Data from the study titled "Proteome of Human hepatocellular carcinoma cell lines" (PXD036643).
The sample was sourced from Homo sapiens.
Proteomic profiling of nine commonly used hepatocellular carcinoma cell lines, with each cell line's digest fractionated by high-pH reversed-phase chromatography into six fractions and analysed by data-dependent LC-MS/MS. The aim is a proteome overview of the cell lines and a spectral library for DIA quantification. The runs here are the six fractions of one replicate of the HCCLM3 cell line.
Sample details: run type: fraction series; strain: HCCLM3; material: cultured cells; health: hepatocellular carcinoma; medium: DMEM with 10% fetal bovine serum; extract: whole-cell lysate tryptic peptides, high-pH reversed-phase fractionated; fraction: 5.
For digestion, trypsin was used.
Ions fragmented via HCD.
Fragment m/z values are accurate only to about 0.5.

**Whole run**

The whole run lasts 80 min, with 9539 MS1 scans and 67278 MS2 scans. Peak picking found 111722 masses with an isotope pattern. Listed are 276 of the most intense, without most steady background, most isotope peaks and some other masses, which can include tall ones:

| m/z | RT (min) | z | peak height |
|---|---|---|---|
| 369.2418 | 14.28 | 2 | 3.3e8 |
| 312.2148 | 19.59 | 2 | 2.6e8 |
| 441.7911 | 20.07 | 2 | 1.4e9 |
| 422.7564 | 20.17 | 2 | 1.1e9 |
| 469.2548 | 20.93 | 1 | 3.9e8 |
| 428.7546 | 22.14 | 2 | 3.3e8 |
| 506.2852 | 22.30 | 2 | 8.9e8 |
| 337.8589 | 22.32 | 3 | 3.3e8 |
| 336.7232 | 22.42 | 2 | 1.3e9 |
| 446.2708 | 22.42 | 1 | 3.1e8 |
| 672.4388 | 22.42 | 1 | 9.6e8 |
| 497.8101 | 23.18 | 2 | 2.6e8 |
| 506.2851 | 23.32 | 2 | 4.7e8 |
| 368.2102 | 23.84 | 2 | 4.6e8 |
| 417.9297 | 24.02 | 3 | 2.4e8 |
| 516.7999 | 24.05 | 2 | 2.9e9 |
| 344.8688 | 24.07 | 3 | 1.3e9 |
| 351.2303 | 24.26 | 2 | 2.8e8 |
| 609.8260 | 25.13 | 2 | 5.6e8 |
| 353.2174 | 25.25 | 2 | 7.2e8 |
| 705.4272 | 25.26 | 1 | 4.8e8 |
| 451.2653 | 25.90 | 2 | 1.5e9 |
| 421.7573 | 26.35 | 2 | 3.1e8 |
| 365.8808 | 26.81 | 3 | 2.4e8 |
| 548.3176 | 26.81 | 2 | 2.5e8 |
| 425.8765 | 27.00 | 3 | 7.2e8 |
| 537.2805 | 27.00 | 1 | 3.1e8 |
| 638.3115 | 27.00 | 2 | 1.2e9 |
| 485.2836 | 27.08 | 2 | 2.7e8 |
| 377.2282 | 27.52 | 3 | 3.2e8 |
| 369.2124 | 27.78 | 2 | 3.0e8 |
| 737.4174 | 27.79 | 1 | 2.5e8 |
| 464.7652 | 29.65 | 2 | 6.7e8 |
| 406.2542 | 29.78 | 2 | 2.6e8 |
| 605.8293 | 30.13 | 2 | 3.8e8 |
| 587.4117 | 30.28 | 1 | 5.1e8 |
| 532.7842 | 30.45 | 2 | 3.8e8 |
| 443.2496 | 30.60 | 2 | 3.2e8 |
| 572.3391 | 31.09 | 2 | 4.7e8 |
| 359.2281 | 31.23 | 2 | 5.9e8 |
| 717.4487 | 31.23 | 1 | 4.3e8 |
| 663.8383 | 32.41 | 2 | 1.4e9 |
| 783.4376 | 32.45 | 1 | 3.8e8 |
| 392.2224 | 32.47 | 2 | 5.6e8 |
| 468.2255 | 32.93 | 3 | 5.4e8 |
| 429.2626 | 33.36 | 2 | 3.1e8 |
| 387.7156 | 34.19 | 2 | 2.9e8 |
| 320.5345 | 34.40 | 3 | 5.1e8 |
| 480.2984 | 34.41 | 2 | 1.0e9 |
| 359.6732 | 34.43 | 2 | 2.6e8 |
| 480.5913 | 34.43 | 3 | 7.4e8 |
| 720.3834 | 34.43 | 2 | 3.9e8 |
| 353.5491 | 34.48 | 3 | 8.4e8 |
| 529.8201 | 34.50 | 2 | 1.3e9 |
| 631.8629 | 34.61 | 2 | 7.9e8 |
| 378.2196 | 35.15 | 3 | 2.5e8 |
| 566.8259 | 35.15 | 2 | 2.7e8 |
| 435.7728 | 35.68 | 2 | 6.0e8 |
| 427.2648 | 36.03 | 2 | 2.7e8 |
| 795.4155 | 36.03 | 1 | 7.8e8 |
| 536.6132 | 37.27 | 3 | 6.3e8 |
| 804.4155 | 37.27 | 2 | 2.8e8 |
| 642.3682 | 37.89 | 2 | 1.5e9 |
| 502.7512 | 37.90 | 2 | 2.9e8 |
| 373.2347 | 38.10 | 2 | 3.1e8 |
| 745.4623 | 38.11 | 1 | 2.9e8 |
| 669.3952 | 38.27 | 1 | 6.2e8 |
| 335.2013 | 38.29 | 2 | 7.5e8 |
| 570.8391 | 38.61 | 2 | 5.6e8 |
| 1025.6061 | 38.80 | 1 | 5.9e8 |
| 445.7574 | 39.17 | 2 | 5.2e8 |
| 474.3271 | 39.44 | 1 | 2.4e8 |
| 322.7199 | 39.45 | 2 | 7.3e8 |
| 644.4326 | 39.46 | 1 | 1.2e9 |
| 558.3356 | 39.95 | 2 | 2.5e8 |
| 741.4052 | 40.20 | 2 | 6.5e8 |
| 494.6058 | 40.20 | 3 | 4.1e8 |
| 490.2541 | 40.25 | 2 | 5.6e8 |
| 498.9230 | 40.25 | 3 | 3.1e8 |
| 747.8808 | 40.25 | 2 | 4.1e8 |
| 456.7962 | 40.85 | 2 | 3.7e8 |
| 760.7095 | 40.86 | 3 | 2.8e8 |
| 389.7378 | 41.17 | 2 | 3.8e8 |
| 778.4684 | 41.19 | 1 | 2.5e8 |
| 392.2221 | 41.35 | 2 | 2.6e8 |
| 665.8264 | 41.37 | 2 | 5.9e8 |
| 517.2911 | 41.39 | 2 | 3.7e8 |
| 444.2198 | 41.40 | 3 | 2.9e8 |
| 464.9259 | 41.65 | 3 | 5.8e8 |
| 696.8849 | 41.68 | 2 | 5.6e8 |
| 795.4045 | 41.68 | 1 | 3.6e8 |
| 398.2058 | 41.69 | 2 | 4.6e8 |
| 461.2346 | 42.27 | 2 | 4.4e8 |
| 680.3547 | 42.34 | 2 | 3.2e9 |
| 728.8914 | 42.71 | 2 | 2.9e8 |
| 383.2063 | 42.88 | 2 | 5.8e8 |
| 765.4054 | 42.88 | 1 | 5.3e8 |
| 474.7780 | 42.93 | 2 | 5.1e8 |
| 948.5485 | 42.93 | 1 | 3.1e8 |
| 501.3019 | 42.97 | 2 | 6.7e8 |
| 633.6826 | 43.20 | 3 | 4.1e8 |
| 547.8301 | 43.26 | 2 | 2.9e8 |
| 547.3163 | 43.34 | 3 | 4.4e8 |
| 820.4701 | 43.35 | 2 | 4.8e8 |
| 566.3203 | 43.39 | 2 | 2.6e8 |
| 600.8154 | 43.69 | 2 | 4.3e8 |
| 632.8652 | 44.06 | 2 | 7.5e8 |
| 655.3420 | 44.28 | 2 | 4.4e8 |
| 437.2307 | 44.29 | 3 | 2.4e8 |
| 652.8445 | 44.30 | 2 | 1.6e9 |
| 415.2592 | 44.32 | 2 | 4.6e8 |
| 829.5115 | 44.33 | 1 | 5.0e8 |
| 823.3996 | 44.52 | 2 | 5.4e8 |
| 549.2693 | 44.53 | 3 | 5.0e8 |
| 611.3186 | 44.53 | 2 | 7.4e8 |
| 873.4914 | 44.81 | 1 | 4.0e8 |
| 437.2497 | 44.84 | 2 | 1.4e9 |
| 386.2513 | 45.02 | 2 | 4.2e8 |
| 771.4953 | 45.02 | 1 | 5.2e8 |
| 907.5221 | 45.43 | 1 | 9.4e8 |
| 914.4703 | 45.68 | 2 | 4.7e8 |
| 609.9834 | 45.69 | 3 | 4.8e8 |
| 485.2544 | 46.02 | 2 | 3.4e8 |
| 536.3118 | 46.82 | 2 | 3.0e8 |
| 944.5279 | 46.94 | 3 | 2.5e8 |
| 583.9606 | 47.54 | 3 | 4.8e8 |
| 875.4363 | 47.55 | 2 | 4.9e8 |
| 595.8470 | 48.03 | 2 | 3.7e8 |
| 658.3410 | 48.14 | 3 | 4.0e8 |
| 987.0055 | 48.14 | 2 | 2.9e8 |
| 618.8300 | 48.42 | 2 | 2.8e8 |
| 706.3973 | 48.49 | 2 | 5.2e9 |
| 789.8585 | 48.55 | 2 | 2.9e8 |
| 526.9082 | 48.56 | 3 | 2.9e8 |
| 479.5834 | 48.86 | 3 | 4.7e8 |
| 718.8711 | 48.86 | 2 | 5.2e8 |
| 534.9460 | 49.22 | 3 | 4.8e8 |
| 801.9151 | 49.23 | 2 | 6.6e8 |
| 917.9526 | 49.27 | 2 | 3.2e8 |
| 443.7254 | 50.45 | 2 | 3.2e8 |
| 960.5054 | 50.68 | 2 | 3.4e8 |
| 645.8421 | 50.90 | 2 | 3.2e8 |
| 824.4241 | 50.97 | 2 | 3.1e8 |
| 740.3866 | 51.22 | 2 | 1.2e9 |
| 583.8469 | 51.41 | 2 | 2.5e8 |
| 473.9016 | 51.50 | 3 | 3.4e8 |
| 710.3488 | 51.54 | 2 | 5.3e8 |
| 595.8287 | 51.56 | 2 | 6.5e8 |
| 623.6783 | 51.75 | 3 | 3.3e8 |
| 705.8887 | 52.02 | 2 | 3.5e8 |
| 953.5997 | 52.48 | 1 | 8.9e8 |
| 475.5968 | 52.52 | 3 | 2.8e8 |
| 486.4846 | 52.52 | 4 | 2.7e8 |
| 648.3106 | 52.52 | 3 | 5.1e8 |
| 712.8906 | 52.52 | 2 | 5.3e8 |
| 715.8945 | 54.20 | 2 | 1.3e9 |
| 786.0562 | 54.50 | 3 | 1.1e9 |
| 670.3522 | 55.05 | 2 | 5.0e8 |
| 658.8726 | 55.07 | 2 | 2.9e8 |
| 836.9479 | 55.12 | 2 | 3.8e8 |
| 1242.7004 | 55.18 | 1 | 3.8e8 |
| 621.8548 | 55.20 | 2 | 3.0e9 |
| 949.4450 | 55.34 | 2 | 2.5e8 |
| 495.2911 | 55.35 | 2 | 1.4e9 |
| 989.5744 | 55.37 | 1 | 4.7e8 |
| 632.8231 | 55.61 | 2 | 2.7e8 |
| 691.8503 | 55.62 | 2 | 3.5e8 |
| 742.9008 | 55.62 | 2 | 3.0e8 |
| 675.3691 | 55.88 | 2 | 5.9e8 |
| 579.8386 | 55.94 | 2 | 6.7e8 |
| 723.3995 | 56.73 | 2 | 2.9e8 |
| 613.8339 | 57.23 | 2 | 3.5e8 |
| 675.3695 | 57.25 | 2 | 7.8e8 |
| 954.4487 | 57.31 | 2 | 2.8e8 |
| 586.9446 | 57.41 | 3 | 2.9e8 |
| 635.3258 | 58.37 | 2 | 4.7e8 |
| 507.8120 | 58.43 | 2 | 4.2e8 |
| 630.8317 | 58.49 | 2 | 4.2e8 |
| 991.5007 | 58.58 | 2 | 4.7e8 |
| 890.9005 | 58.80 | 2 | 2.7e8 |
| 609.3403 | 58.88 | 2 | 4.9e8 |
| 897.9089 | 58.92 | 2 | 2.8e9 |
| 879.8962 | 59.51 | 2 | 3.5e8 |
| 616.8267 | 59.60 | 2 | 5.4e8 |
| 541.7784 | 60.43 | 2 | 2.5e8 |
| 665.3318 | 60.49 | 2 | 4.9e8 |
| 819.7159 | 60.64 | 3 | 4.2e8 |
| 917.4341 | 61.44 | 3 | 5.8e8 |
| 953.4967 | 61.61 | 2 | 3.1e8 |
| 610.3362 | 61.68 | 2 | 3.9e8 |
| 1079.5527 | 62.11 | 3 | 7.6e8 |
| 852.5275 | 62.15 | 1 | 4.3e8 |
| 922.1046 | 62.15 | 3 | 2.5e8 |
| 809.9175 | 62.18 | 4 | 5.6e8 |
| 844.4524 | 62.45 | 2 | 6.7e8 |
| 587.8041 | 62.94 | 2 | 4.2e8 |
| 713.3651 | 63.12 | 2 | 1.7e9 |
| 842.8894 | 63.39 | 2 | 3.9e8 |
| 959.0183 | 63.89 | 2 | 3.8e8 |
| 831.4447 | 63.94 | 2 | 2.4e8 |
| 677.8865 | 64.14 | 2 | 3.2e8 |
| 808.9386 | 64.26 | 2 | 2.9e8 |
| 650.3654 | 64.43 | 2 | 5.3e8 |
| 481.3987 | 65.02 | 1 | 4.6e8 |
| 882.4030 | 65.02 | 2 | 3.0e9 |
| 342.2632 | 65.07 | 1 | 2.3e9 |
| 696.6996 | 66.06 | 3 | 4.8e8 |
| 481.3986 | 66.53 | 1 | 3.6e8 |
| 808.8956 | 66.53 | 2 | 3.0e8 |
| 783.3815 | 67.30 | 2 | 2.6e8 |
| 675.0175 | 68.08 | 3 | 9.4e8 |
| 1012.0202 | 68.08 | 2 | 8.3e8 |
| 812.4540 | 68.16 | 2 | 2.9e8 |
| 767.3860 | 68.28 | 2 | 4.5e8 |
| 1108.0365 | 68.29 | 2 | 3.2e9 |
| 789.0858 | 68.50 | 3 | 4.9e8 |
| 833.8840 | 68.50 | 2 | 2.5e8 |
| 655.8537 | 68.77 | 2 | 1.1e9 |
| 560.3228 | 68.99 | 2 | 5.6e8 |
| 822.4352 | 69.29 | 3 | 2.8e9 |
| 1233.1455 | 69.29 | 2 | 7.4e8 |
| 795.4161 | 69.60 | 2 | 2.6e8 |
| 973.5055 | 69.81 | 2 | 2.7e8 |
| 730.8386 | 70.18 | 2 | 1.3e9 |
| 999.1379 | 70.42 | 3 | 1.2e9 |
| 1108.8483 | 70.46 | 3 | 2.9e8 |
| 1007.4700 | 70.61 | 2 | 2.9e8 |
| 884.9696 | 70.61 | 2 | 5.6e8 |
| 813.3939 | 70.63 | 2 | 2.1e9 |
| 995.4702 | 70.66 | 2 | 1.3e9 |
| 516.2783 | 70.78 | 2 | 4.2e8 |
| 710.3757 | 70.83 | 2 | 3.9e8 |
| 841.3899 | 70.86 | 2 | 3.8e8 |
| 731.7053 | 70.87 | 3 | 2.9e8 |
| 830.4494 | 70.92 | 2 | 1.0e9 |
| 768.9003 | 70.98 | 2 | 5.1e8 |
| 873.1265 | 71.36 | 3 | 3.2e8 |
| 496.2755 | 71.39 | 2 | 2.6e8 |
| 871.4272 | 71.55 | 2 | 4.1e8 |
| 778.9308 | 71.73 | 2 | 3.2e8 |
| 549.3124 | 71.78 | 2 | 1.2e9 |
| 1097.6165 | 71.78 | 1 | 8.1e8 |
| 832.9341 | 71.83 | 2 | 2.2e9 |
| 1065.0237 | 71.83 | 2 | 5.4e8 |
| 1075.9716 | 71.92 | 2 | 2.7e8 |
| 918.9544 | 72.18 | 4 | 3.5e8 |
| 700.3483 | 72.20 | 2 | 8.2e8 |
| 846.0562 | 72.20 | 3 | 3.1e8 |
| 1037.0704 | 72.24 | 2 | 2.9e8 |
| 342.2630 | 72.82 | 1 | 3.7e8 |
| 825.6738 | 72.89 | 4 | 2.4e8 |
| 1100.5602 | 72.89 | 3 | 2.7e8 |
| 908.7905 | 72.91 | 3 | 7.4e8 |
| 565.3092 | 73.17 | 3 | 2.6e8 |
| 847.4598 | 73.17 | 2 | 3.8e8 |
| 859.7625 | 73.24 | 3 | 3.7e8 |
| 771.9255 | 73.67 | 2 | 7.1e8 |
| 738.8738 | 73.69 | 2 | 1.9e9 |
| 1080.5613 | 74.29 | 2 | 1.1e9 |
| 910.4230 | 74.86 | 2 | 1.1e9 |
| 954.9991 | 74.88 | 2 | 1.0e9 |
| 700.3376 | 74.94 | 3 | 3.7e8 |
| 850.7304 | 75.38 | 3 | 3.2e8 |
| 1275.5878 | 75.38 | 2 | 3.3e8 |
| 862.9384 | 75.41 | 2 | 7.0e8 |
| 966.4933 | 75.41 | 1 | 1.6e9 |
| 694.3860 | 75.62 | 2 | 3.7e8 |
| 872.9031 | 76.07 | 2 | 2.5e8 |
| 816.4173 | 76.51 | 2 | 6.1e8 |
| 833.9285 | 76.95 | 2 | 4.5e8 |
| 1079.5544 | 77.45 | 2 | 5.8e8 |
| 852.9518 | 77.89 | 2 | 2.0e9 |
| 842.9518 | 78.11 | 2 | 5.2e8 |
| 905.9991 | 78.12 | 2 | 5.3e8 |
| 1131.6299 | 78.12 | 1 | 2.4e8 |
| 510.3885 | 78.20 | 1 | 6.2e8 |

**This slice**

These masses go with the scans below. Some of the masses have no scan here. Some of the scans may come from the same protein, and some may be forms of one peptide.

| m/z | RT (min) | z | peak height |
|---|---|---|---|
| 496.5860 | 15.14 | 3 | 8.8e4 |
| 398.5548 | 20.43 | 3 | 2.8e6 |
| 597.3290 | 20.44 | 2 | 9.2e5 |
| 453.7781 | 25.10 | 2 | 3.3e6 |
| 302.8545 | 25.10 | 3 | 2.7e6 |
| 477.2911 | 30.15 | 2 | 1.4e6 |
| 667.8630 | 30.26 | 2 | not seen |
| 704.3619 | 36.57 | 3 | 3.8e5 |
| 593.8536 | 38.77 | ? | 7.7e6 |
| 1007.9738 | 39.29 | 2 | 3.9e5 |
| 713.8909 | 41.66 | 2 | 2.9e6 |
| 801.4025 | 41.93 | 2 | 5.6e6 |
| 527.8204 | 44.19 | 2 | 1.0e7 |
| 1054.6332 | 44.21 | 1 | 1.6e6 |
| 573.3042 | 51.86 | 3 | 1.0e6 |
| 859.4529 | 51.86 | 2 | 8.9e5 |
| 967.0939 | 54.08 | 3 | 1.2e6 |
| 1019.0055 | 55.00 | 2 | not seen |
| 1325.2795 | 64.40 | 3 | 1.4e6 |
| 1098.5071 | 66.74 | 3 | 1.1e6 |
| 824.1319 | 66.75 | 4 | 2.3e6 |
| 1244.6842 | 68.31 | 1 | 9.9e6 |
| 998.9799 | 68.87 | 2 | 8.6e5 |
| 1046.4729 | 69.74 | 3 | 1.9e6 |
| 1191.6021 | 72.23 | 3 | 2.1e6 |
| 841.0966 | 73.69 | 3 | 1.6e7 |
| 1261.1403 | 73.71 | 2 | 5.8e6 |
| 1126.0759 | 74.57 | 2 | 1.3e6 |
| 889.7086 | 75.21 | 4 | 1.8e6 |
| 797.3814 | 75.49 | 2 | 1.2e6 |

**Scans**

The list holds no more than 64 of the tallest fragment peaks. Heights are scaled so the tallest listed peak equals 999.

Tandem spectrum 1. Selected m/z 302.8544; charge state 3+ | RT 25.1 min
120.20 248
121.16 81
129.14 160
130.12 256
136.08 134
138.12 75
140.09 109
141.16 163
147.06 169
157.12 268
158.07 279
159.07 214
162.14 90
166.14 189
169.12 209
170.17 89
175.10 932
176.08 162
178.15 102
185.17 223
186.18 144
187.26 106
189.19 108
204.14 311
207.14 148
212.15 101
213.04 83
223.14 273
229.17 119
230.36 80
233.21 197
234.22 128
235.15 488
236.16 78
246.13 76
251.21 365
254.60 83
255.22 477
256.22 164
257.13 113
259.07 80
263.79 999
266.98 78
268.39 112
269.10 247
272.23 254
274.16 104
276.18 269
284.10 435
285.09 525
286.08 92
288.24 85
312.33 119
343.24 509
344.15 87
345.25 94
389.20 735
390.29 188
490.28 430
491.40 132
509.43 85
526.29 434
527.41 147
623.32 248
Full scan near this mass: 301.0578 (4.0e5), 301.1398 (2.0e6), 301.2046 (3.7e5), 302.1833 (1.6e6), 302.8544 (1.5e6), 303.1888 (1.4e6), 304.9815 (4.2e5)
Candidate: VLAPHLTR
Confidence: secure
From: 60 kDa heat shock protein, mitochondrial (HSPD1, P10809)
Annotation:
157.12 → y1-H2O+
158.07 → y1-NH3+
175.10 → y1+
185.17 → a2+
259.07 → y2-NH3+
263.79 → y4++
276.18 → y2+
284.10 → b3+
312.33 → y5++
389.20 → y3+
390.29 → y3+ 13C
526.29 → y4+
527.41 → y4+ 13C
623.32 → y5+

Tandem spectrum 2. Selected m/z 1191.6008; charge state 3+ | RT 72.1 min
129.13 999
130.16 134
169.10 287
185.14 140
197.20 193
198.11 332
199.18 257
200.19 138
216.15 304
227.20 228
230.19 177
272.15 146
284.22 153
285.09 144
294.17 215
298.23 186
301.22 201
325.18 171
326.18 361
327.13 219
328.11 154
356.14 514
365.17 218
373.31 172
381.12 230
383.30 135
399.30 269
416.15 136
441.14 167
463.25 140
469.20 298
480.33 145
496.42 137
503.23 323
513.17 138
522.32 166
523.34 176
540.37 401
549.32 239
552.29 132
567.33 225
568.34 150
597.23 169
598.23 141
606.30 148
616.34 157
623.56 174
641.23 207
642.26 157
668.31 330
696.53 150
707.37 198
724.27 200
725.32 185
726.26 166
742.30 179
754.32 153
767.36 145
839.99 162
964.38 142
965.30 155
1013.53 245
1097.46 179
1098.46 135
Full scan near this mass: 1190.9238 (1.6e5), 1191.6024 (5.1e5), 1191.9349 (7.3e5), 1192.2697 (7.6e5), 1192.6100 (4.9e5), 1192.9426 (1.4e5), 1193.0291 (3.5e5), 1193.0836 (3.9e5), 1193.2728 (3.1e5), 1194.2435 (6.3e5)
Candidate: QSKPVTTPEEIAQVATISANGDKEIGN(+0.98)IISDAM(+15.99)K
Confidence: uncertain
Competing matches: QSKPVTTPEEIAQVATISAN(+0.98)GDKEIGNIISDAM(+15.99)K - outside chance
The fragments leave the site open.
From: 60 kDa heat shock protein, mitochondrial (HSPD1, P10809), if the peptide is right
Annotation, taking the likeliest candidate:
129.13 → y1-H2O+
198.11 → b2-H2O+
216.15 → b2+
284.22 → y5++
294.17 → y2+
326.18 → b3-H2O+
365.17 → y3+
463.25 → y4-NH3+
480.33 → y4+
522.32 → b5-H2O+
523.34 → b5-NH3+
540.37 → b5+
549.32 → b10++ or y5-H2O+
567.33 → y5+
668.31 → y12++

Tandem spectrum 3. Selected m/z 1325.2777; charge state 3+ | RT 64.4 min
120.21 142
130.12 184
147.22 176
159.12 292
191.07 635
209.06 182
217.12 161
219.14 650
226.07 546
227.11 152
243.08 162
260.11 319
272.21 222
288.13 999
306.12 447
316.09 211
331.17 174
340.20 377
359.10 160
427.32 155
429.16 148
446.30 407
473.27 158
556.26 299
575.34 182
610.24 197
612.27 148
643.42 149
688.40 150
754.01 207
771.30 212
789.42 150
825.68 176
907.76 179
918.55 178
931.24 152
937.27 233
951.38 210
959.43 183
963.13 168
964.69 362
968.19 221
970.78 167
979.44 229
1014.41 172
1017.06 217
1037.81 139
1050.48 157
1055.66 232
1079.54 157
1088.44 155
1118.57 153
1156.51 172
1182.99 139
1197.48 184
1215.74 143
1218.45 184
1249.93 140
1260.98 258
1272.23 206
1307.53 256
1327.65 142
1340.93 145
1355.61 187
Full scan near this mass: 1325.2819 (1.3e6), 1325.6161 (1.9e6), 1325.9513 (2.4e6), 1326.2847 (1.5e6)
Candidate: AFSAPQNSESQAHVSGGGDDSSRPTVWYHETLEWLK
Confidence: probable
From: DNA mismatch repair protein Msh6 (MSH6, P52701)
Annotation:
120.21 → F immonium
130.12 → y1-NH3+
147.22 → y1+
159.12 → W immonium
191.07 → a2+
219.14 → b2+
260.11 → y2+
288.13 → b3-H2O+ or y4++
306.12 → b3+
446.30 → y3+
575.34 → y4+
688.40 → y5+
771.30 → b15++
789.42 → y6+
918.55 → y7+
963.13 → b20-H2O++
1055.66 → y8+
1327.65 → a13+
1355.61 → b13+

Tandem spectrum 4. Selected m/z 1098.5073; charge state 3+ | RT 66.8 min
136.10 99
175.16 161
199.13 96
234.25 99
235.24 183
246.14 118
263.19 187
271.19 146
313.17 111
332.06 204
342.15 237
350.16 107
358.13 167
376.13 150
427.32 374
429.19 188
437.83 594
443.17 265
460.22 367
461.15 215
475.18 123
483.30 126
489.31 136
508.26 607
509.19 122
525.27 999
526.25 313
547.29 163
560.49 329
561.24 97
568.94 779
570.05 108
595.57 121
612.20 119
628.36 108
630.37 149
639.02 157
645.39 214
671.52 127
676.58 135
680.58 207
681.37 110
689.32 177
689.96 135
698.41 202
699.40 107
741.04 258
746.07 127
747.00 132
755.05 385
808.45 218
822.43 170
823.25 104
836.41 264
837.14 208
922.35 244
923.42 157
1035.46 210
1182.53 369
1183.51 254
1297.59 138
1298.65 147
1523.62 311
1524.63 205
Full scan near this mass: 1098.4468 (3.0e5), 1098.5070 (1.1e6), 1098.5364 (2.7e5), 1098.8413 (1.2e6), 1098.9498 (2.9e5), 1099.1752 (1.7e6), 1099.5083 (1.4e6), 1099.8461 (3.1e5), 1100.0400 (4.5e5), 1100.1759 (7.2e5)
Candidate: RRPDHPDFDASTLYVPEDFLNSC(+57.02)TPGMR
Confidence: secure
From: DNA mismatch repair protein Msh6 (MSH6, P52701)
Annotation:
136.10 → Y immonium
175.16 → y1+
263.19 → b4++
313.17 → b2+
437.83 → b7++
443.17 → y4-NH3+
460.22 → y4+
508.26 → b4-NH3+
509.19 → b4-NH3+ 13C
525.27 → b4+
526.25 → b4+ 13C
561.24 → y5+
568.94 → b9++
645.39 → b5-NH3+
698.41 → b12++
755.05 → b13++
808.45 → y7+
836.41 → b14++
922.35 → y8+
923.42 → y8+ 13C
1035.46 → y9+
1182.53 → y10+
1183.51 → y10+ 13C
1297.59 → y11+
1523.62 → y13+
1524.63 → y13+ 13C

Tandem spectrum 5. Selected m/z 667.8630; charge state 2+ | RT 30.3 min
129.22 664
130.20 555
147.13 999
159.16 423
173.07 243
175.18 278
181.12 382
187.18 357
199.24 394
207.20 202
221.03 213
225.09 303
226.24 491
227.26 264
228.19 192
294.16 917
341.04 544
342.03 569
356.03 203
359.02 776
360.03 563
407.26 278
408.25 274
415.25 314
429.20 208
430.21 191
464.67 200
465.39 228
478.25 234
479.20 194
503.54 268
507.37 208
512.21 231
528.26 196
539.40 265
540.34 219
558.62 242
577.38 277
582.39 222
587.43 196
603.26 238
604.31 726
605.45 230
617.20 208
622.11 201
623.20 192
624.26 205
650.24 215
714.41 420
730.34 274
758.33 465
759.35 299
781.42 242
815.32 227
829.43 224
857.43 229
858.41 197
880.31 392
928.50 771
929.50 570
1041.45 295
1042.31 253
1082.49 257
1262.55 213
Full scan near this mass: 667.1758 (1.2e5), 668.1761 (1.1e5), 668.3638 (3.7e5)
Candidate: LSEGPHHVALFK
Confidence: secure
From: Dynamin-like GTPase OPA1, mitochondrial (OPA1, O60313)
Annotation:
147.13 → y1+
173.07 → a2+
294.16 → y2+
407.26 → y3+
429.20 → b8++
464.67 → b9++
478.25 → y4+
503.54 → y9++
577.38 → y5+
603.26 → b6-H2O+
714.41 → y6+
730.34 → a7+
758.33 → b7+
829.43 → a8+
857.43 → b8+
928.50 → b9+
929.50 → b9+ 13C
1041.45 → b10+

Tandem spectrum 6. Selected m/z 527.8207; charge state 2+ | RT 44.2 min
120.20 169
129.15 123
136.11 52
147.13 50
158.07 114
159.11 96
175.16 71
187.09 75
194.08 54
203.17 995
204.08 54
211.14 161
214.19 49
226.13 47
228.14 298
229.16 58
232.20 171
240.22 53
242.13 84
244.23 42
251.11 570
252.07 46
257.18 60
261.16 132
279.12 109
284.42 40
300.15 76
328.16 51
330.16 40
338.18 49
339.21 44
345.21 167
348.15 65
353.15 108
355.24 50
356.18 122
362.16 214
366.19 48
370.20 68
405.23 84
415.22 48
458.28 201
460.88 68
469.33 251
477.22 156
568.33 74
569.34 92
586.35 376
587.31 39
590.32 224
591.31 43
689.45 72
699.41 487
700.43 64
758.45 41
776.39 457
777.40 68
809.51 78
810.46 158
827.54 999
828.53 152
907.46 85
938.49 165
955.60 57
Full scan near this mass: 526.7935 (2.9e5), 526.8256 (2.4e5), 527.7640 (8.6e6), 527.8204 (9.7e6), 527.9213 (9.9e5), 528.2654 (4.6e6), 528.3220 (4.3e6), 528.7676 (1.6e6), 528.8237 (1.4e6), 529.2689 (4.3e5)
Candidate: VQQIQLLGR
Confidence: secure
From: Golgi-associated PDZ and coiled-coil motif-containing protein (GOPC, Q9HD26)
Annotation:
158.07 → y1-NH3+
175.16 → y1+
211.14 → b2-NH3+
214.19 → y2-H2O+
228.14 → b2+
232.20 → y2+
338.18 → b3-H2O+
345.21 → y3+
356.18 → b3+
458.28 → y4+
469.33 → b4+
568.33 → y5-H2O+
569.34 → y5-NH3+ or a5+
586.35 → y5+
587.31 → y5+ 13C
699.41 → y6+
700.43 → y6+ 13C
809.51 → y7-H2O+
810.46 → y7-NH3+
827.54 → y7+
828.53 → y7+ 13C
938.49 → y8-NH3+
955.60 → y8+

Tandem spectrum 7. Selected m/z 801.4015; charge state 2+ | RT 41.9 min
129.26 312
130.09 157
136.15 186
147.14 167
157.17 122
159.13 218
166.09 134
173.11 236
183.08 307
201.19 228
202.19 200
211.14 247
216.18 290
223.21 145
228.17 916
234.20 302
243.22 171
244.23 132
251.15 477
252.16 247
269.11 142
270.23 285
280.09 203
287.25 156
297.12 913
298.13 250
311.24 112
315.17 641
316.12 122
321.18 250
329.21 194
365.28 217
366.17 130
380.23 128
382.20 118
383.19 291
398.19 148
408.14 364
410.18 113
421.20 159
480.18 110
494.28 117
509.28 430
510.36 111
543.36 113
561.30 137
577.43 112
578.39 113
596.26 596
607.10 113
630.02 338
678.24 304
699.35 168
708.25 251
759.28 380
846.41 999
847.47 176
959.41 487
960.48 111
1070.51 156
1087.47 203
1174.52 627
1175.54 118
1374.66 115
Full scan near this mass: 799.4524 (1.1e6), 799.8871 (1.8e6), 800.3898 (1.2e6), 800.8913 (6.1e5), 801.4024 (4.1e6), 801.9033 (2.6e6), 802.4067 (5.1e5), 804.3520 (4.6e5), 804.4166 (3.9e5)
Candidate: LNSLSQLSYSTSSSK
Confidence: secure
From: Ankycorbin (RAI14, Q9P0K7)
Annotation:
136.15 → Y immonium
147.14 → y1+
211.14 → b2-NH3+
216.18 → y2-H2O+
228.17 → b2+
234.20 → y2+
287.25 → a3+
297.12 → b3-H2O+
315.17 → b3+
321.18 → y3+
380.23 → y7++
408.14 → y4+
410.18 → b4-H2O+
480.18 → y9++
509.28 → y5+
510.36 → y5+ 13C
596.26 → y6+
759.28 → y7+
846.41 → y8+
847.47 → y8+ 13C
959.41 → y9+
960.48 → y9+ 13C
1070.51 → y10-NH3+
1087.47 → y10+
1174.52 → y11+
1175.54 → y11+ 13C
1374.66 → y13+

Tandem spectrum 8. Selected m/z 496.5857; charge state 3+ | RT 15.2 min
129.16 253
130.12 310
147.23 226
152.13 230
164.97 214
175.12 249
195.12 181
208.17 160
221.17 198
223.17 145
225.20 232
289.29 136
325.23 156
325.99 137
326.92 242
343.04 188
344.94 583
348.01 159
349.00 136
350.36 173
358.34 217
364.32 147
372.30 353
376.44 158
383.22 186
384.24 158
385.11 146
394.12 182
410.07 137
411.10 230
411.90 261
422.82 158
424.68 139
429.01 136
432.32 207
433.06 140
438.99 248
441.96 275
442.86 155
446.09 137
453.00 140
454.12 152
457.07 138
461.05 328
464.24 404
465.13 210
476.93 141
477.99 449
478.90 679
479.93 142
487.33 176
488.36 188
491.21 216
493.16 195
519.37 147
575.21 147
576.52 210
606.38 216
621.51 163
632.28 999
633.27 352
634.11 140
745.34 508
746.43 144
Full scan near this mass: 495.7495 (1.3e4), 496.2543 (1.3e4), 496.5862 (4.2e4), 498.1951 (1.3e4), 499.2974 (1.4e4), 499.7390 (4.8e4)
Candidate: unknown

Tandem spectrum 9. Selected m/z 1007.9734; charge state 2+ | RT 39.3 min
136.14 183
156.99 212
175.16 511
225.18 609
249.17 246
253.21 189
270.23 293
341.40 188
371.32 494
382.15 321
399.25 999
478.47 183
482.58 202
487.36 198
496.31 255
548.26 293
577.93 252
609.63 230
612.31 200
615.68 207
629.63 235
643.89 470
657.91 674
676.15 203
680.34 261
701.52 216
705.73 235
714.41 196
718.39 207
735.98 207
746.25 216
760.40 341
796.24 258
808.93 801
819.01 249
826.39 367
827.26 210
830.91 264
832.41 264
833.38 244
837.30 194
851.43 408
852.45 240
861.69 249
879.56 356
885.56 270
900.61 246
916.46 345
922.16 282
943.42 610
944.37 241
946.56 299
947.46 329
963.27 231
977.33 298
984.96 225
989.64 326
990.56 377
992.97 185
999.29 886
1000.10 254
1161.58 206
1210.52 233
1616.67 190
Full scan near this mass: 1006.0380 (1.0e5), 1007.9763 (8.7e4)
Candidate: RLEPPSSSHYC(+57.02)LYSYR
Confidence: secure
From: Protein Njmu-R1 (C17orf75, Q9HAS0)
Annotation:
136.14 → Y immonium
175.16 → y1+
253.21 → b2-NH3+
270.23 → b2+
371.32 → a3+
382.15 → b3-NH3+
399.25 → b3+
478.47 → b4-H2O+
496.31 → b4+
577.93 → b10++
657.91 → b11++
680.34 → b6+
701.52 → y5+
714.41 → b12++
760.40 → y12++
808.93 → y13++
837.30 → b8-NH3+
999.29 → precursor-H2O++
1161.58 → y8+
1616.67 → y13+

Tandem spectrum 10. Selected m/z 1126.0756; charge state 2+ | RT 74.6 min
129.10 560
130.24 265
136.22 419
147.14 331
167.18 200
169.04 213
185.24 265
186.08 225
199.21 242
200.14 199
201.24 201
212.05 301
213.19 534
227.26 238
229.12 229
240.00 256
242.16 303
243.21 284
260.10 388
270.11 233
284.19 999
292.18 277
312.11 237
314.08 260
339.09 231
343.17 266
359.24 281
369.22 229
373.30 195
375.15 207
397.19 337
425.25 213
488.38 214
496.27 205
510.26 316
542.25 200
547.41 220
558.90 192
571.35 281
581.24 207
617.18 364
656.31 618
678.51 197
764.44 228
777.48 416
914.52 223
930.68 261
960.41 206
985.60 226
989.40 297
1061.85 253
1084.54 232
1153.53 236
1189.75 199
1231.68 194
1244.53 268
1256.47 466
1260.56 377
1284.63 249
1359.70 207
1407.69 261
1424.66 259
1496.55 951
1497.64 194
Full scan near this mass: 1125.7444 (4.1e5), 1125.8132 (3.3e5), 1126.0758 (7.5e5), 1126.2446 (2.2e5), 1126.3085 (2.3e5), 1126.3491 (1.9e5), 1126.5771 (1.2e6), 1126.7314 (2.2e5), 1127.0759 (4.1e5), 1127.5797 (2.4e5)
Candidate: GAIETYQEVASLPDVPADLLK plus a sodium ion in place of a proton (+21.982 Da), site not determined
Confidence: probable
From: Aspartyl/asparaginyl beta-hydroxylase (ASPH, Q12797)
Annotation:
129.10 → b2+ or y1-H2O+
136.22 → Y immonium
147.14 → y1+
242.16 → b3+
260.10 → y2+
343.17 → a4+
373.30 → y3+
488.38 → y4+
542.25 → y5-NH3+
617.18 → b6-H2O+
656.31 → y6+
989.40 → y9+
1084.54 → y10-H2O+
1189.75 → y11+
1244.53 → b12-H2O+
1260.56 → y12+
1359.70 → y13+ or b13+
1496.55 → b14+
1497.64 → b14+ 13C

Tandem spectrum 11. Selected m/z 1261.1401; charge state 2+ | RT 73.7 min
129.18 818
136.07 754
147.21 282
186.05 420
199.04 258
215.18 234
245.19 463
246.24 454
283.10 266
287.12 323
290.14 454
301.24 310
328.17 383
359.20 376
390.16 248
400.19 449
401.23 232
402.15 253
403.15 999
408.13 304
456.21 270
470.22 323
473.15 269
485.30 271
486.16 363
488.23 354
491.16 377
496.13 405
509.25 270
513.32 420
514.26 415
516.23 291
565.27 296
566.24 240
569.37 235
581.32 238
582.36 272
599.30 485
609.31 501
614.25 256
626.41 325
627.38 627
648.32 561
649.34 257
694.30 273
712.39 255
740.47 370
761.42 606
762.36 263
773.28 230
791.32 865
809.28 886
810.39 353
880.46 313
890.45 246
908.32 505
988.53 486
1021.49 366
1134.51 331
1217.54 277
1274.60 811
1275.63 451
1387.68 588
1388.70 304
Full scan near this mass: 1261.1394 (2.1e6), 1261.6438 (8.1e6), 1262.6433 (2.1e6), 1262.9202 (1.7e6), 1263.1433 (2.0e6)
Candidate: EDYTGKDVLILGGGDGGILC(+57.02)EIVK
Confidence: secure
From: Spermine synthase (SMS, P52788)
Annotation:
129.18 → y1-H2O+
136.07 → Y immonium
147.21 → y1+
245.19 → b2+
359.20 → y3+
390.16 → b3-H2O+
408.13 → b3+
488.23 → y4+
491.16 → b4-H2O+
509.25 → b4+
609.31 → y12++
648.32 → y5+
649.34 → y5+ 13C
694.30 → b6+
761.42 → y6+
762.36 → y6+ 13C
791.32 → b7-H2O+
809.28 → b7+
810.39 → b7+ 13C
890.45 → b8-H2O+
908.32 → b8+
988.53 → y9+
1021.49 → b9+
1134.51 → b10+
1217.54 → y12+
1274.60 → y13+
1275.63 → y13+ 13C
1387.68 → y14+
1388.70 → y14+ 13C

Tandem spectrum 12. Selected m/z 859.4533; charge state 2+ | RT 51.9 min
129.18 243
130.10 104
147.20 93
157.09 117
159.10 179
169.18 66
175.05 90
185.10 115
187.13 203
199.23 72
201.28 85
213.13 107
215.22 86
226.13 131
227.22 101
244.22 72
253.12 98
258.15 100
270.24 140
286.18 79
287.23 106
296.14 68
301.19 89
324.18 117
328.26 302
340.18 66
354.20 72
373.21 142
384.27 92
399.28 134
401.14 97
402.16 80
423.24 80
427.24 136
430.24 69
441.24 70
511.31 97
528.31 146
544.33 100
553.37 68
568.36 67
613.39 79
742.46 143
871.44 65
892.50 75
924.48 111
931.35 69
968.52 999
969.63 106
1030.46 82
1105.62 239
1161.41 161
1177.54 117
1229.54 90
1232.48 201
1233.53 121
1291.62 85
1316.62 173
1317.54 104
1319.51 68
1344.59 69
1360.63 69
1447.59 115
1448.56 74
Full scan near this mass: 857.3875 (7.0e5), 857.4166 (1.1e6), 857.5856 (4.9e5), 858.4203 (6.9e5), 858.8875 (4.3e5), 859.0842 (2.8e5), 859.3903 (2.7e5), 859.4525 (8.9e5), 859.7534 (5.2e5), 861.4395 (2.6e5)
Candidate: IVDVWHPELTPQQR
Confidence: secure
From: Aspartyl/asparaginyl beta-hydroxylase (ASPH, Q12797)
Annotation:
157.09 → y1-H2O+
159.10 → W immonium
175.05 → y1+
185.10 → a2+
213.13 → b2+
286.18 → y2-NH3+
328.26 → b3+
399.28 → a4+
427.24 → b4+
511.31 → y4-NH3+
528.31 → y4+
544.33 → y9-H2O++
553.37 → y9++
613.39 → b5+
742.46 → y6+
871.44 → y7+
968.52 → y8+
969.63 → y8+ 13C
1105.62 → y9+
1291.62 → y10+

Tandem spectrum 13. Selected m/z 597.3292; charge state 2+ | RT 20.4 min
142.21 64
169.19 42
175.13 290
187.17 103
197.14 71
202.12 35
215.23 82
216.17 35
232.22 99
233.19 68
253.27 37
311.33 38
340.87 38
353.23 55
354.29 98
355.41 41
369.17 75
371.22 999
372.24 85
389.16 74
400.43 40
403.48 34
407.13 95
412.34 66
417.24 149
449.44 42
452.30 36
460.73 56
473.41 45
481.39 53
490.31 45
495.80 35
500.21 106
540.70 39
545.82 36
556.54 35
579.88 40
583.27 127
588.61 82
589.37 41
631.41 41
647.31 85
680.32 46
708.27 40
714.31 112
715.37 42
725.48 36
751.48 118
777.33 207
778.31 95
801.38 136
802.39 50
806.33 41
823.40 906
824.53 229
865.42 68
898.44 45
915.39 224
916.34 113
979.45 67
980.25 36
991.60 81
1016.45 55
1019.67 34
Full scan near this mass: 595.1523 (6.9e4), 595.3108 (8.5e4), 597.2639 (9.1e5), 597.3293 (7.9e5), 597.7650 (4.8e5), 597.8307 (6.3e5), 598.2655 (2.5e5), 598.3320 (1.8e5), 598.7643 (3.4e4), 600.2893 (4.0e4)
Candidate: FLRPGHDPVR
Confidence: secure
From: LLGL scribble cell polarity complex component 2 (LLGL2, Q6P1M3)
Annotation:
175.13 → y1+
353.23 → y3-H2O+
354.29 → y3-NH3+
371.22 → y3+
372.24 → y3+ 13C
417.24 → b3+
588.61 → precursor-H2O++
680.32 → y6+
708.27 → b6+
777.33 → y7+
778.31 → y7+ 13C
806.33 → b7-NH3+
823.40 → b7+
824.53 → b7+ 13C
915.39 → y8-H2O+
916.34 → y8-H2O+ 13C
1019.67 → b9+

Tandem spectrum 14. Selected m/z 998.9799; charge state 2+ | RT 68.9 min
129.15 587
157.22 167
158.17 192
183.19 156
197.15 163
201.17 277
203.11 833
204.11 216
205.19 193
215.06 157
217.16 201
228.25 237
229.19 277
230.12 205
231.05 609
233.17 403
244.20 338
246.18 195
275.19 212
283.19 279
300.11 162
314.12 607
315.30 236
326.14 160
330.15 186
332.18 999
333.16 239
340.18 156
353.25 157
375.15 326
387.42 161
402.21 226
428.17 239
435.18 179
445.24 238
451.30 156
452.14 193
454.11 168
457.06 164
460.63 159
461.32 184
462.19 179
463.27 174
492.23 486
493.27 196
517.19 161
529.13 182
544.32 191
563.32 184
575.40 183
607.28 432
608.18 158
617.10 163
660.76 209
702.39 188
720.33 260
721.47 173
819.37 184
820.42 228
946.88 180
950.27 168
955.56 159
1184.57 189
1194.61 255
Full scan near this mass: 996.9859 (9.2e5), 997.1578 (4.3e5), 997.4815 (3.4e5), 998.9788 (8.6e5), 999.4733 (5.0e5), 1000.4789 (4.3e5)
Candidate: MVTMVEIDQMVIDGC(+57.02)KK
Confidence: secure
From: Spermine synthase (SMS, P52788)
Annotation:
129.15 → y1-H2O+
203.11 → a2+
231.05 → b2+
275.19 → y2+
314.12 → b3-H2O+
332.18 → b3+
435.18 → y3+
445.24 → b4-H2O+
492.23 → y4+
493.27 → y4+ 13C
544.32 → b5-H2O+
607.28 → y5+
608.18 → y5+ 13C
702.39 → y6-H2O+
720.33 → y6+
819.37 → y7+

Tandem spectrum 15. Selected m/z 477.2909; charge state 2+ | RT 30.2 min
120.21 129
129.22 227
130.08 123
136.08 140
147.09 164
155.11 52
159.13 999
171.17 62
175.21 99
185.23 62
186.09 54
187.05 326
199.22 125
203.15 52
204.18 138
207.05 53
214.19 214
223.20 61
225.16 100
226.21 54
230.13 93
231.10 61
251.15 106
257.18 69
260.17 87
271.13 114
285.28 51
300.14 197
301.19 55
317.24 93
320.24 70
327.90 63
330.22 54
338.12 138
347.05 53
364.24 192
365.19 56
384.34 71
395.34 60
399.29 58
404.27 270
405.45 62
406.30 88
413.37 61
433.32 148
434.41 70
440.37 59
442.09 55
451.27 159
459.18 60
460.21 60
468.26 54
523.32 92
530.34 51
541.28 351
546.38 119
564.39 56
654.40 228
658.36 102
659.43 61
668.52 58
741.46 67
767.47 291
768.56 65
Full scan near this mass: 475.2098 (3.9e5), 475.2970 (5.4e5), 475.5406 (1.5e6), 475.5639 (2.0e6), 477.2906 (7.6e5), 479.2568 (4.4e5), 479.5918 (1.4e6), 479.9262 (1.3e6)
Candidate: SVLIHSLGK
Confidence: secure
From: Ankycorbin (RAI14, Q9P0K7)
Annotation:
147.09 → y1+
159.13 → a2+
187.05 → b2+
204.18 → y2+
271.13 → y5++
300.14 → b3+
317.24 → y3+
395.34 → b4-H2O+
404.27 → y4+
405.45 → y4+ 13C
413.37 → b4+
468.26 → precursor-H2O++
523.32 → y5-H2O+
541.28 → y5+
654.40 → y6+
767.47 → y7+
768.56 → y7+ 13C

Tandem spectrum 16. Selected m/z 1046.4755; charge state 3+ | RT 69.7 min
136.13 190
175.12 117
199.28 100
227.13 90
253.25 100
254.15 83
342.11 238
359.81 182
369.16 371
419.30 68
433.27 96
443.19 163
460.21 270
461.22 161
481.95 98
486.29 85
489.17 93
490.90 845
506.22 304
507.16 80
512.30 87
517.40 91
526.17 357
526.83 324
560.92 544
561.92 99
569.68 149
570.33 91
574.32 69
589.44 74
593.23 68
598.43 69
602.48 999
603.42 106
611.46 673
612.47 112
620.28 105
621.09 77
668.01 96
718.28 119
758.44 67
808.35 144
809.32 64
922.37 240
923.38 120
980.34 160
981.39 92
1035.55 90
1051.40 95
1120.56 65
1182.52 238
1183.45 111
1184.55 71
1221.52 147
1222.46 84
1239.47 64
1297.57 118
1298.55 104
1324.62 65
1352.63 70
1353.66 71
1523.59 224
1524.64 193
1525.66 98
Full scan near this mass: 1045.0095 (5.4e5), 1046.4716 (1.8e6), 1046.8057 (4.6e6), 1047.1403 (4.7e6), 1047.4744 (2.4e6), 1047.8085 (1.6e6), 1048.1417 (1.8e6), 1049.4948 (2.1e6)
Against scan 4, this peptide measures about 156.10 Da lighter. The peaks in common include scan 4's y1+, y4+, y7+, y8+, y10+, y11+ and y13+. Moved by the same mass, divided by the ion's charge: that scan's b4+ to 369.16 (b3+ here), b7++ to 359.81 (b6++ here), b9++ to 490.90 (b8++ here), b12++ to 620.28 (b11++ here), b14++ to 758.44 (b13++ here).
Candidate: RPDHPDFDASTLYVPEDFLNSC(+57.02)TPGMR
Confidence: secure
From: DNA mismatch repair protein Msh6 (MSH6, P52701)
Annotation:
136.13 → Y immonium
175.12 → y1+
359.81 → b6++
369.16 → b3+
433.27 → b7++
443.19 → y4-NH3+
460.21 → y4+
489.17 → b4-NH3+
490.90 → b8++
506.22 → b4+
507.16 → b4+ 13C
526.17 → b9++
569.68 → b10++
620.28 → b11++
718.28 → b6+
758.44 → b13++
808.35 → y7+
809.32 → y7+ 13C
922.37 → y8+
923.38 → y8+ 13C
980.34 → b8+
981.39 → b8+ 13C
1035.55 → y9+ or y18-NH3++
1051.40 → b9+
1120.56 → b10-H2O+
1182.52 → y10+
1183.45 → y10+ 13C
1221.52 → b11-H2O+
1239.47 → b11+
1297.57 → y11+
1298.55 → y11+ 13C
1324.62 → a12+
1352.63 → b12+
1353.66 → b12+ 13C
1523.59 → y13+
1524.64 → y13+ 13C

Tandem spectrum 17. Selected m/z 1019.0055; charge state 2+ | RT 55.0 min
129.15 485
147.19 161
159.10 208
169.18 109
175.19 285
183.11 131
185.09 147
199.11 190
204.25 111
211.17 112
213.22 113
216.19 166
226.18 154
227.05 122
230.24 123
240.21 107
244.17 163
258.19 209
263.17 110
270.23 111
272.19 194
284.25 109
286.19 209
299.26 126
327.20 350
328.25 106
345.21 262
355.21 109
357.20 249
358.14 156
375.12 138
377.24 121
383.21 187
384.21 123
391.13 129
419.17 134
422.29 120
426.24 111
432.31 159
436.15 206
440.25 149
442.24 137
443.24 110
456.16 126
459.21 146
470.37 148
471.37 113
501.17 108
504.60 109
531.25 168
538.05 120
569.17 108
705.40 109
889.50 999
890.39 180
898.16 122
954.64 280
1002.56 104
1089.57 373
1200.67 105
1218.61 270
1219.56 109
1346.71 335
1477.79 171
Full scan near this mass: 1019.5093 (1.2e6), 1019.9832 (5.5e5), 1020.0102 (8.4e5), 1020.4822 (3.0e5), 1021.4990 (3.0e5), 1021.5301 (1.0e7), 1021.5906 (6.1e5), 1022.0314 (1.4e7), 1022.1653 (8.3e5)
Candidate: SKENTMQESLPSGIVNFR
Confidence: secure
From: Telomere-associated protein RIF1 (RIF1, Q5UIP0)
Annotation:
175.19 → y1+
199.11 → b2-NH3+
216.19 → b2+
327.20 → b3-H2O+
345.21 → b3+
419.17 → y3-NH3+
436.15 → y3+
442.24 → b4-NH3+
459.21 → b4+
705.40 → y6+
889.50 → y8+
890.39 → y8+ 13C
1002.56 → y9+
1089.57 → y10+
1200.67 → y11-H2O+
1218.61 → y11+
1219.56 → y11+ 13C
1346.71 → y12+
1477.79 → y13+

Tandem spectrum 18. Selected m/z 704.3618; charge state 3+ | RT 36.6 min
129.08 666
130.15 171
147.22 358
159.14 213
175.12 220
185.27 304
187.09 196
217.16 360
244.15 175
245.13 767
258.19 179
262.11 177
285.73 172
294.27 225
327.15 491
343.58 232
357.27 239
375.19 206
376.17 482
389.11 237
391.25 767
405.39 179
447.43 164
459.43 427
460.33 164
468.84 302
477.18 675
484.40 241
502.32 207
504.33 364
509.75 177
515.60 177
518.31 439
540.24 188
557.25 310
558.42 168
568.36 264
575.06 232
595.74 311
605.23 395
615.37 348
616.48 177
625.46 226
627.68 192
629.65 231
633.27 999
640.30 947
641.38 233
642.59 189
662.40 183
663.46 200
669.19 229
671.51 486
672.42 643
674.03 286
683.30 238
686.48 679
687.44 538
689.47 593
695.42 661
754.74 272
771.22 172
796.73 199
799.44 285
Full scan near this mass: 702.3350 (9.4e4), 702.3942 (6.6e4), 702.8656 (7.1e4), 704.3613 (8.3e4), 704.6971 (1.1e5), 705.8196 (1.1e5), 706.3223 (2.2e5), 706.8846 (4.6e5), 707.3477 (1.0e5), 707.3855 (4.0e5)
Candidate: KLYEQHHVVQDMLVPM(+15.99)K
Confidence: favoured
Competing matches: KLYEQHHVVQDM(+15.99)LVPMK - outside chance
The fragments leave the site open.
From: Delta(24)-sterol reductase (DHCR24, Q15392)
Annotation, taking the likeliest candidate:
129.08 → y1-H2O+
147.22 → y1+
294.27 → y2+
391.25 → y3+
405.39 → b3+
468.84 → b7++
518.31 → b8++
662.40 → b5+
689.47 → b11++
754.74 → b12++
799.44 → b6+

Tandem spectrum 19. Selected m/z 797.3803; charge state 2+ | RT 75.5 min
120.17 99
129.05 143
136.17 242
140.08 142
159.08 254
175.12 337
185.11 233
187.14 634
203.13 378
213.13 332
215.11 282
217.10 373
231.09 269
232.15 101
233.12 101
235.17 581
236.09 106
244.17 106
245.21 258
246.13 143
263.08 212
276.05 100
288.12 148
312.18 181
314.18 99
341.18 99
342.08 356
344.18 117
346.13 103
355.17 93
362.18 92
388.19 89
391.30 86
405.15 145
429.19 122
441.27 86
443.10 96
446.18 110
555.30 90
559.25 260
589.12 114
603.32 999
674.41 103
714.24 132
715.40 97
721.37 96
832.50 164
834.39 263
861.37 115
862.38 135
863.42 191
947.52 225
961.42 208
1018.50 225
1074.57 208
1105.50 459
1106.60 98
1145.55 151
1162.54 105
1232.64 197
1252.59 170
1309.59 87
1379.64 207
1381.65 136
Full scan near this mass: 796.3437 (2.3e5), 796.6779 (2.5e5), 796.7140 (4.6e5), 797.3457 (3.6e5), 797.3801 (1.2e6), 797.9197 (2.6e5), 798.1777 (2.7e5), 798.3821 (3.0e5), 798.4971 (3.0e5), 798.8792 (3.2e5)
Candidate: PDEFSALC(+57.02)DLLGTR
Confidence: secure
From: Protein transport protein Sec31A (SEC31A, O94979)
Annotation:
120.17 → F immonium
175.12 → y1+
185.11 → a2+
213.13 → b2+
276.05 → y2+
314.18 → a3+
342.08 → b3+
429.19 → y4-NH3+
446.18 → y4+
559.25 → y5+
674.41 → y6+
834.39 → y7+
947.52 → y8+
1018.50 → y9+
1105.50 → y10+
1106.60 → y10+ 13C
1252.59 → y11+
1381.65 → y12+

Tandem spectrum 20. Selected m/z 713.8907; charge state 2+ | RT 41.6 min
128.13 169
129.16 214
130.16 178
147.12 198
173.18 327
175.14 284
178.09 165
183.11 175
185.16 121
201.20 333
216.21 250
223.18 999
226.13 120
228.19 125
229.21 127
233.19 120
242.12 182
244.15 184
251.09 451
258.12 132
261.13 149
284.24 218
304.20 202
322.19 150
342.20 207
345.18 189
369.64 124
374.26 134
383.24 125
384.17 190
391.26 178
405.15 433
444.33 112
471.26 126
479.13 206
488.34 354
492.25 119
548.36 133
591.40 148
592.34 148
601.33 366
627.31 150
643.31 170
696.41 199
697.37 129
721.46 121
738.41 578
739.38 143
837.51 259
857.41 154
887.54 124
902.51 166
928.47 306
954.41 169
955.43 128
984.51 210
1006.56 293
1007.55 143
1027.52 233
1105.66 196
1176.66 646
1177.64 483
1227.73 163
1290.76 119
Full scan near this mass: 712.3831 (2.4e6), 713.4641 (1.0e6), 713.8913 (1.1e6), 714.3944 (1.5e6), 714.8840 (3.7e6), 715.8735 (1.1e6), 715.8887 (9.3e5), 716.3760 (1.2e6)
Candidate: HIAVLQAEVYGAR
Confidence: uncertain
Competing matches: AYSPAHPFRRPK - outside chance
Different peptides fit this precursor.
From: Golgi-associated PDZ and coiled-coil motif-containing protein (GOPC, Q9HD26), if the peptide is right
Annotation, taking the likeliest candidate:
175.14 → y1+
223.18 → a2+
228.19 → y2-H2O+
233.19 → b2-H2O+
251.09 → b2+
304.20 → b3-H2O+
322.19 → b3+
383.24 → y7++
1006.56 → y9+
1007.55 → y9+ 13C
1105.66 → y10+
1176.66 → y11+
1177.64 → y11+ 13C

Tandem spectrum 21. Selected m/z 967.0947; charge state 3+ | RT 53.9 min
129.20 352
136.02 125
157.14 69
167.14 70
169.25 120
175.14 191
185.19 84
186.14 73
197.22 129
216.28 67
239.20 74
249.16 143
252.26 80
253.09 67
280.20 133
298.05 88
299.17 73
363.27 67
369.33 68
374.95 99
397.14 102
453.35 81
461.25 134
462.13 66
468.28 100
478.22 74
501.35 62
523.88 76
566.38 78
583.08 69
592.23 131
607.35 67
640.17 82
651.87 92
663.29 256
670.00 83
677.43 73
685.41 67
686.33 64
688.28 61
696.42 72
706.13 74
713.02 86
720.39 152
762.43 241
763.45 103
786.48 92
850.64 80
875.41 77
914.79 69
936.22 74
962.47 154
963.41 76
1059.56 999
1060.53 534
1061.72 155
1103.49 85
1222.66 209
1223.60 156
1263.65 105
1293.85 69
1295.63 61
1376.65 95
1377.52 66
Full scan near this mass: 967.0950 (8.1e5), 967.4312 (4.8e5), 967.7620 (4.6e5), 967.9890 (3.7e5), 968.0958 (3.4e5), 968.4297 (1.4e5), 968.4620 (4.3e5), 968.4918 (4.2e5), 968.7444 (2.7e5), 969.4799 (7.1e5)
Candidate: TM(+15.99)NNSAENHTANSSMAYPSLVAMASQR
Confidence: secure
From: Immunoglobulin-binding protein 1 (IGBP1, P78318)
Annotation:
136.02 → Y immonium
157.14 → y1-H2O+
175.14 → y1+
249.16 → b2+
363.27 → b3+
461.25 → y4+
592.23 → y5+
607.35 → a6+
663.29 → y6+
713.02 → y13++ or y20+++
762.43 → y7+
763.45 → y7+ 13C
875.41 → y8+
962.47 → y9+
963.41 → y9+ 13C
1059.56 → y10+
1060.53 → y10+ 13C
1222.66 → y11+
1223.60 → y11+ 13C

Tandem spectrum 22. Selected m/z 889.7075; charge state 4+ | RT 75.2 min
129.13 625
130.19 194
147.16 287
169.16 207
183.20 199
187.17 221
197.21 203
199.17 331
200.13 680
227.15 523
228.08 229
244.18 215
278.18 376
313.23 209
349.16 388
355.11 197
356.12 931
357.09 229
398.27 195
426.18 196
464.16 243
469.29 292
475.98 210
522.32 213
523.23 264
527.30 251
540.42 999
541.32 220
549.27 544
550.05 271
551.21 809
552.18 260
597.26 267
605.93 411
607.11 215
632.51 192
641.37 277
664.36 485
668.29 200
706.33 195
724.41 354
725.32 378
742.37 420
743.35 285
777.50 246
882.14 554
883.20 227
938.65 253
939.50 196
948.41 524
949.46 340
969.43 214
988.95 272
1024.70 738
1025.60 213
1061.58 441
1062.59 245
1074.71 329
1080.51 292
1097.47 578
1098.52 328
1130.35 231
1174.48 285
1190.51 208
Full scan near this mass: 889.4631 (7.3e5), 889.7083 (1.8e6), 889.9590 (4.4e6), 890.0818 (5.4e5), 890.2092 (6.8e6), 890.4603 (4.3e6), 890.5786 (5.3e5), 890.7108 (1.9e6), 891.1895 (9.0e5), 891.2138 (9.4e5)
Candidate: QSKPVTTPEEIAQVATISANGDKEIGNIISDAMK
Confidence: secure
From: 60 kDa heat shock protein, mitochondrial (HSPD1, P10809)
Annotation:
129.13 → y1-H2O+
147.16 → y1+
278.18 → y2+
349.16 → y3+
464.16 → y4+
522.32 → b5-H2O+
523.23 → b5-NH3+
549.27 → b10++
551.21 → y5+
552.18 → y5+ 13C
605.93 → b11++
641.37 → b6+
664.36 → y6+
724.41 → b7-H2O+
725.32 → b7-NH3+
742.37 → b7+
777.50 → y7+
882.14 → y17++
938.65 → y18++
948.41 → y9+
949.46 → y9+ 13C
988.95 → y19++
1024.70 → y20++
1061.58 → y10+
1062.59 → y10+ 13C
1080.51 → b10-NH3+
1097.47 → b10+
1098.52 → b10+ 13C
1190.51 → y11+

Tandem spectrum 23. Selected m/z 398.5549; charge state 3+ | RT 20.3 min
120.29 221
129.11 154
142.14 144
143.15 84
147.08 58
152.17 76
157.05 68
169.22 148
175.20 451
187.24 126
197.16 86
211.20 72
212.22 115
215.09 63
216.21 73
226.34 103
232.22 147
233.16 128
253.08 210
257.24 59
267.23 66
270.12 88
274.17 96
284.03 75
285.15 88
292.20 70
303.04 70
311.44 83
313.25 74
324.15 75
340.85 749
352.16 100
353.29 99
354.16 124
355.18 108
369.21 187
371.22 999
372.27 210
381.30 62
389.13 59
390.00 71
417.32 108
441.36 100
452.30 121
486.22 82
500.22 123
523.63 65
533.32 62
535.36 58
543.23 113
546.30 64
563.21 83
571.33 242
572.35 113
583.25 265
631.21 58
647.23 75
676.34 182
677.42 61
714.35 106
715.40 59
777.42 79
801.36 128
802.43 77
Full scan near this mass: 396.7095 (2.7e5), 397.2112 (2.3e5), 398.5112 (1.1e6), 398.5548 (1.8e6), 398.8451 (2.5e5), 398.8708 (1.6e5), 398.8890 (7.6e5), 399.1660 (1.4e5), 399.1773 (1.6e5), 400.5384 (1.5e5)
Same neutral mass as scan 13, in a different charge state and at about the same time. The peaks in common include scan 13's b3+, y1+, y3+ and y7+.
Candidate: FLRPGHDPVR
Confidence: secure
From: LLGL scribble cell polarity complex component 2 (LLGL2, Q6P1M3)
Annotation:
157.05 → y1-H2O+
175.20 → y1+
257.24 → y2-NH3+
274.17 → y2+
340.85 → y6++
371.22 → y3+
372.27 → y3+ 13C
417.32 → b3+
486.22 → y4+
571.33 → b5+
572.35 → b5+ 13C
777.42 → y7+

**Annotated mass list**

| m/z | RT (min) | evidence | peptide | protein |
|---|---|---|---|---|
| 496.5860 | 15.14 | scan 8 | not assigned | - |
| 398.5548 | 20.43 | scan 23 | FLRPGHDPVR | LLGL2 |
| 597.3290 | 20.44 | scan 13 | FLRPGHDPVR | LLGL2 |
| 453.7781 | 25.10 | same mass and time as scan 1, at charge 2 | VLAPHLTR | HSPD1 |
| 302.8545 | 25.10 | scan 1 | VLAPHLTR | HSPD1 |
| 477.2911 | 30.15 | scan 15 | SVLIHSLGK | RAI14 |
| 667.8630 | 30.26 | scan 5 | LSEGPHHVALFK | OPA1 |
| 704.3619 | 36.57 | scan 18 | KLYEQHHVVQDMLVPM(+15.99)K (site uncertain) | DHCR24 |
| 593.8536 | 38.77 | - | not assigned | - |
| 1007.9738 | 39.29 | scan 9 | RLEPPSSSHYC(+57.02)LYSYR | C17orf75 |
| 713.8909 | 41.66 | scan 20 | HIAVLQAEVYGAR (only a guess) | GOPC, if the peptide is right |
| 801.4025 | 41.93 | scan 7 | LNSLSQLSYSTSSSK | RAI14 |
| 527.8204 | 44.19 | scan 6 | VQQIQLLGR | GOPC |
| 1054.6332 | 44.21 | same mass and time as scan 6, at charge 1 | VQQIQLLGR | GOPC |
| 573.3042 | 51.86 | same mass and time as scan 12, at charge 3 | IVDVWHPELTPQQR | ASPH |
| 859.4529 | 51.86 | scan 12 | IVDVWHPELTPQQR | ASPH |
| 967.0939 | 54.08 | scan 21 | TM(+15.99)NNSAENHTANSSMAYPSLVAMASQR | IGBP1 |
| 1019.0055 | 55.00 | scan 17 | SKENTMQESLPSGIVNFR | RIF1 |
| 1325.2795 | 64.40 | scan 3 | AFSAPQNSESQAHVSGGGDDSSRPTVWYHETLEWLK | MSH6 |
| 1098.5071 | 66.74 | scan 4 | RRPDHPDFDASTLYVPEDFLNSC(+57.02)TPGMR | MSH6 |
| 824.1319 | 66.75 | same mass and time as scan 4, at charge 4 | RRPDHPDFDASTLYVPEDFLNSC(+57.02)TPGMR | MSH6 |
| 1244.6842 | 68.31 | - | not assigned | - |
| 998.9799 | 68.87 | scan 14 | MVTMVEIDQMVIDGC(+57.02)KK | SMS |
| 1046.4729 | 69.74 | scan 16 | RPDHPDFDASTLYVPEDFLNSC(+57.02)TPGMR | MSH6 |
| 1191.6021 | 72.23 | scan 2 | QSKPVTTPEEIAQVATISANGDKEIGN(+0.98)IISDAM(+15.99)K (uncertain) | HSPD1, if the peptide is right |
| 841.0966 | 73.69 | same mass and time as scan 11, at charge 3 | EDYTGKDVLILGGGDGGILC(+57.02)EIVK | SMS |
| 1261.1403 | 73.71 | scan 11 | EDYTGKDVLILGGGDGGILC(+57.02)EIVK | SMS |
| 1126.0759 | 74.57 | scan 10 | GAIETYQEVASLPDVPADLLK and a sodium ion in place of a proton (+21.982 Da), position not fixed by the fragments | ASPH |
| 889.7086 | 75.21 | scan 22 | QSKPVTTPEEIAQVATISANGDKEIGNIISDAMK | HSPD1 |
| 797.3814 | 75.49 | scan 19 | PDEFSALC(+57.02)DLLGTR | SEC31A |

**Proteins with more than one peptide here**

- Scans 1 and 22: 2 peptides of 60 kDa heat shock protein, mitochondrial (HSPD1, P10809). These scans cover residues 17-24 and 158-191 of its 573 residues. Scan 2 may belong here too.
- Scans 3, 4 and 16: 3 peptides of DNA mismatch repair protein Msh6 (MSH6, P52701). These scans cover residues 339-374 and 384-411 of its 1360 residues.
- Scans 7 and 15: 2 peptides of Ankycorbin (RAI14, Q9P0K7). These scans cover residues 414-422 and 898-912 of its 980 residues.
- Scans 10 and 12: 2 peptides of Aspartyl/asparaginyl beta-hydroxylase (ASPH, Q12797). These scans cover residues 400-420 and 739-752 of its 758 residues.
- Scans 11 and 14: 2 peptides of Spermine synthase (SMS, P52788). These scans cover residues 187-210 and 215-231 of its 366 residues.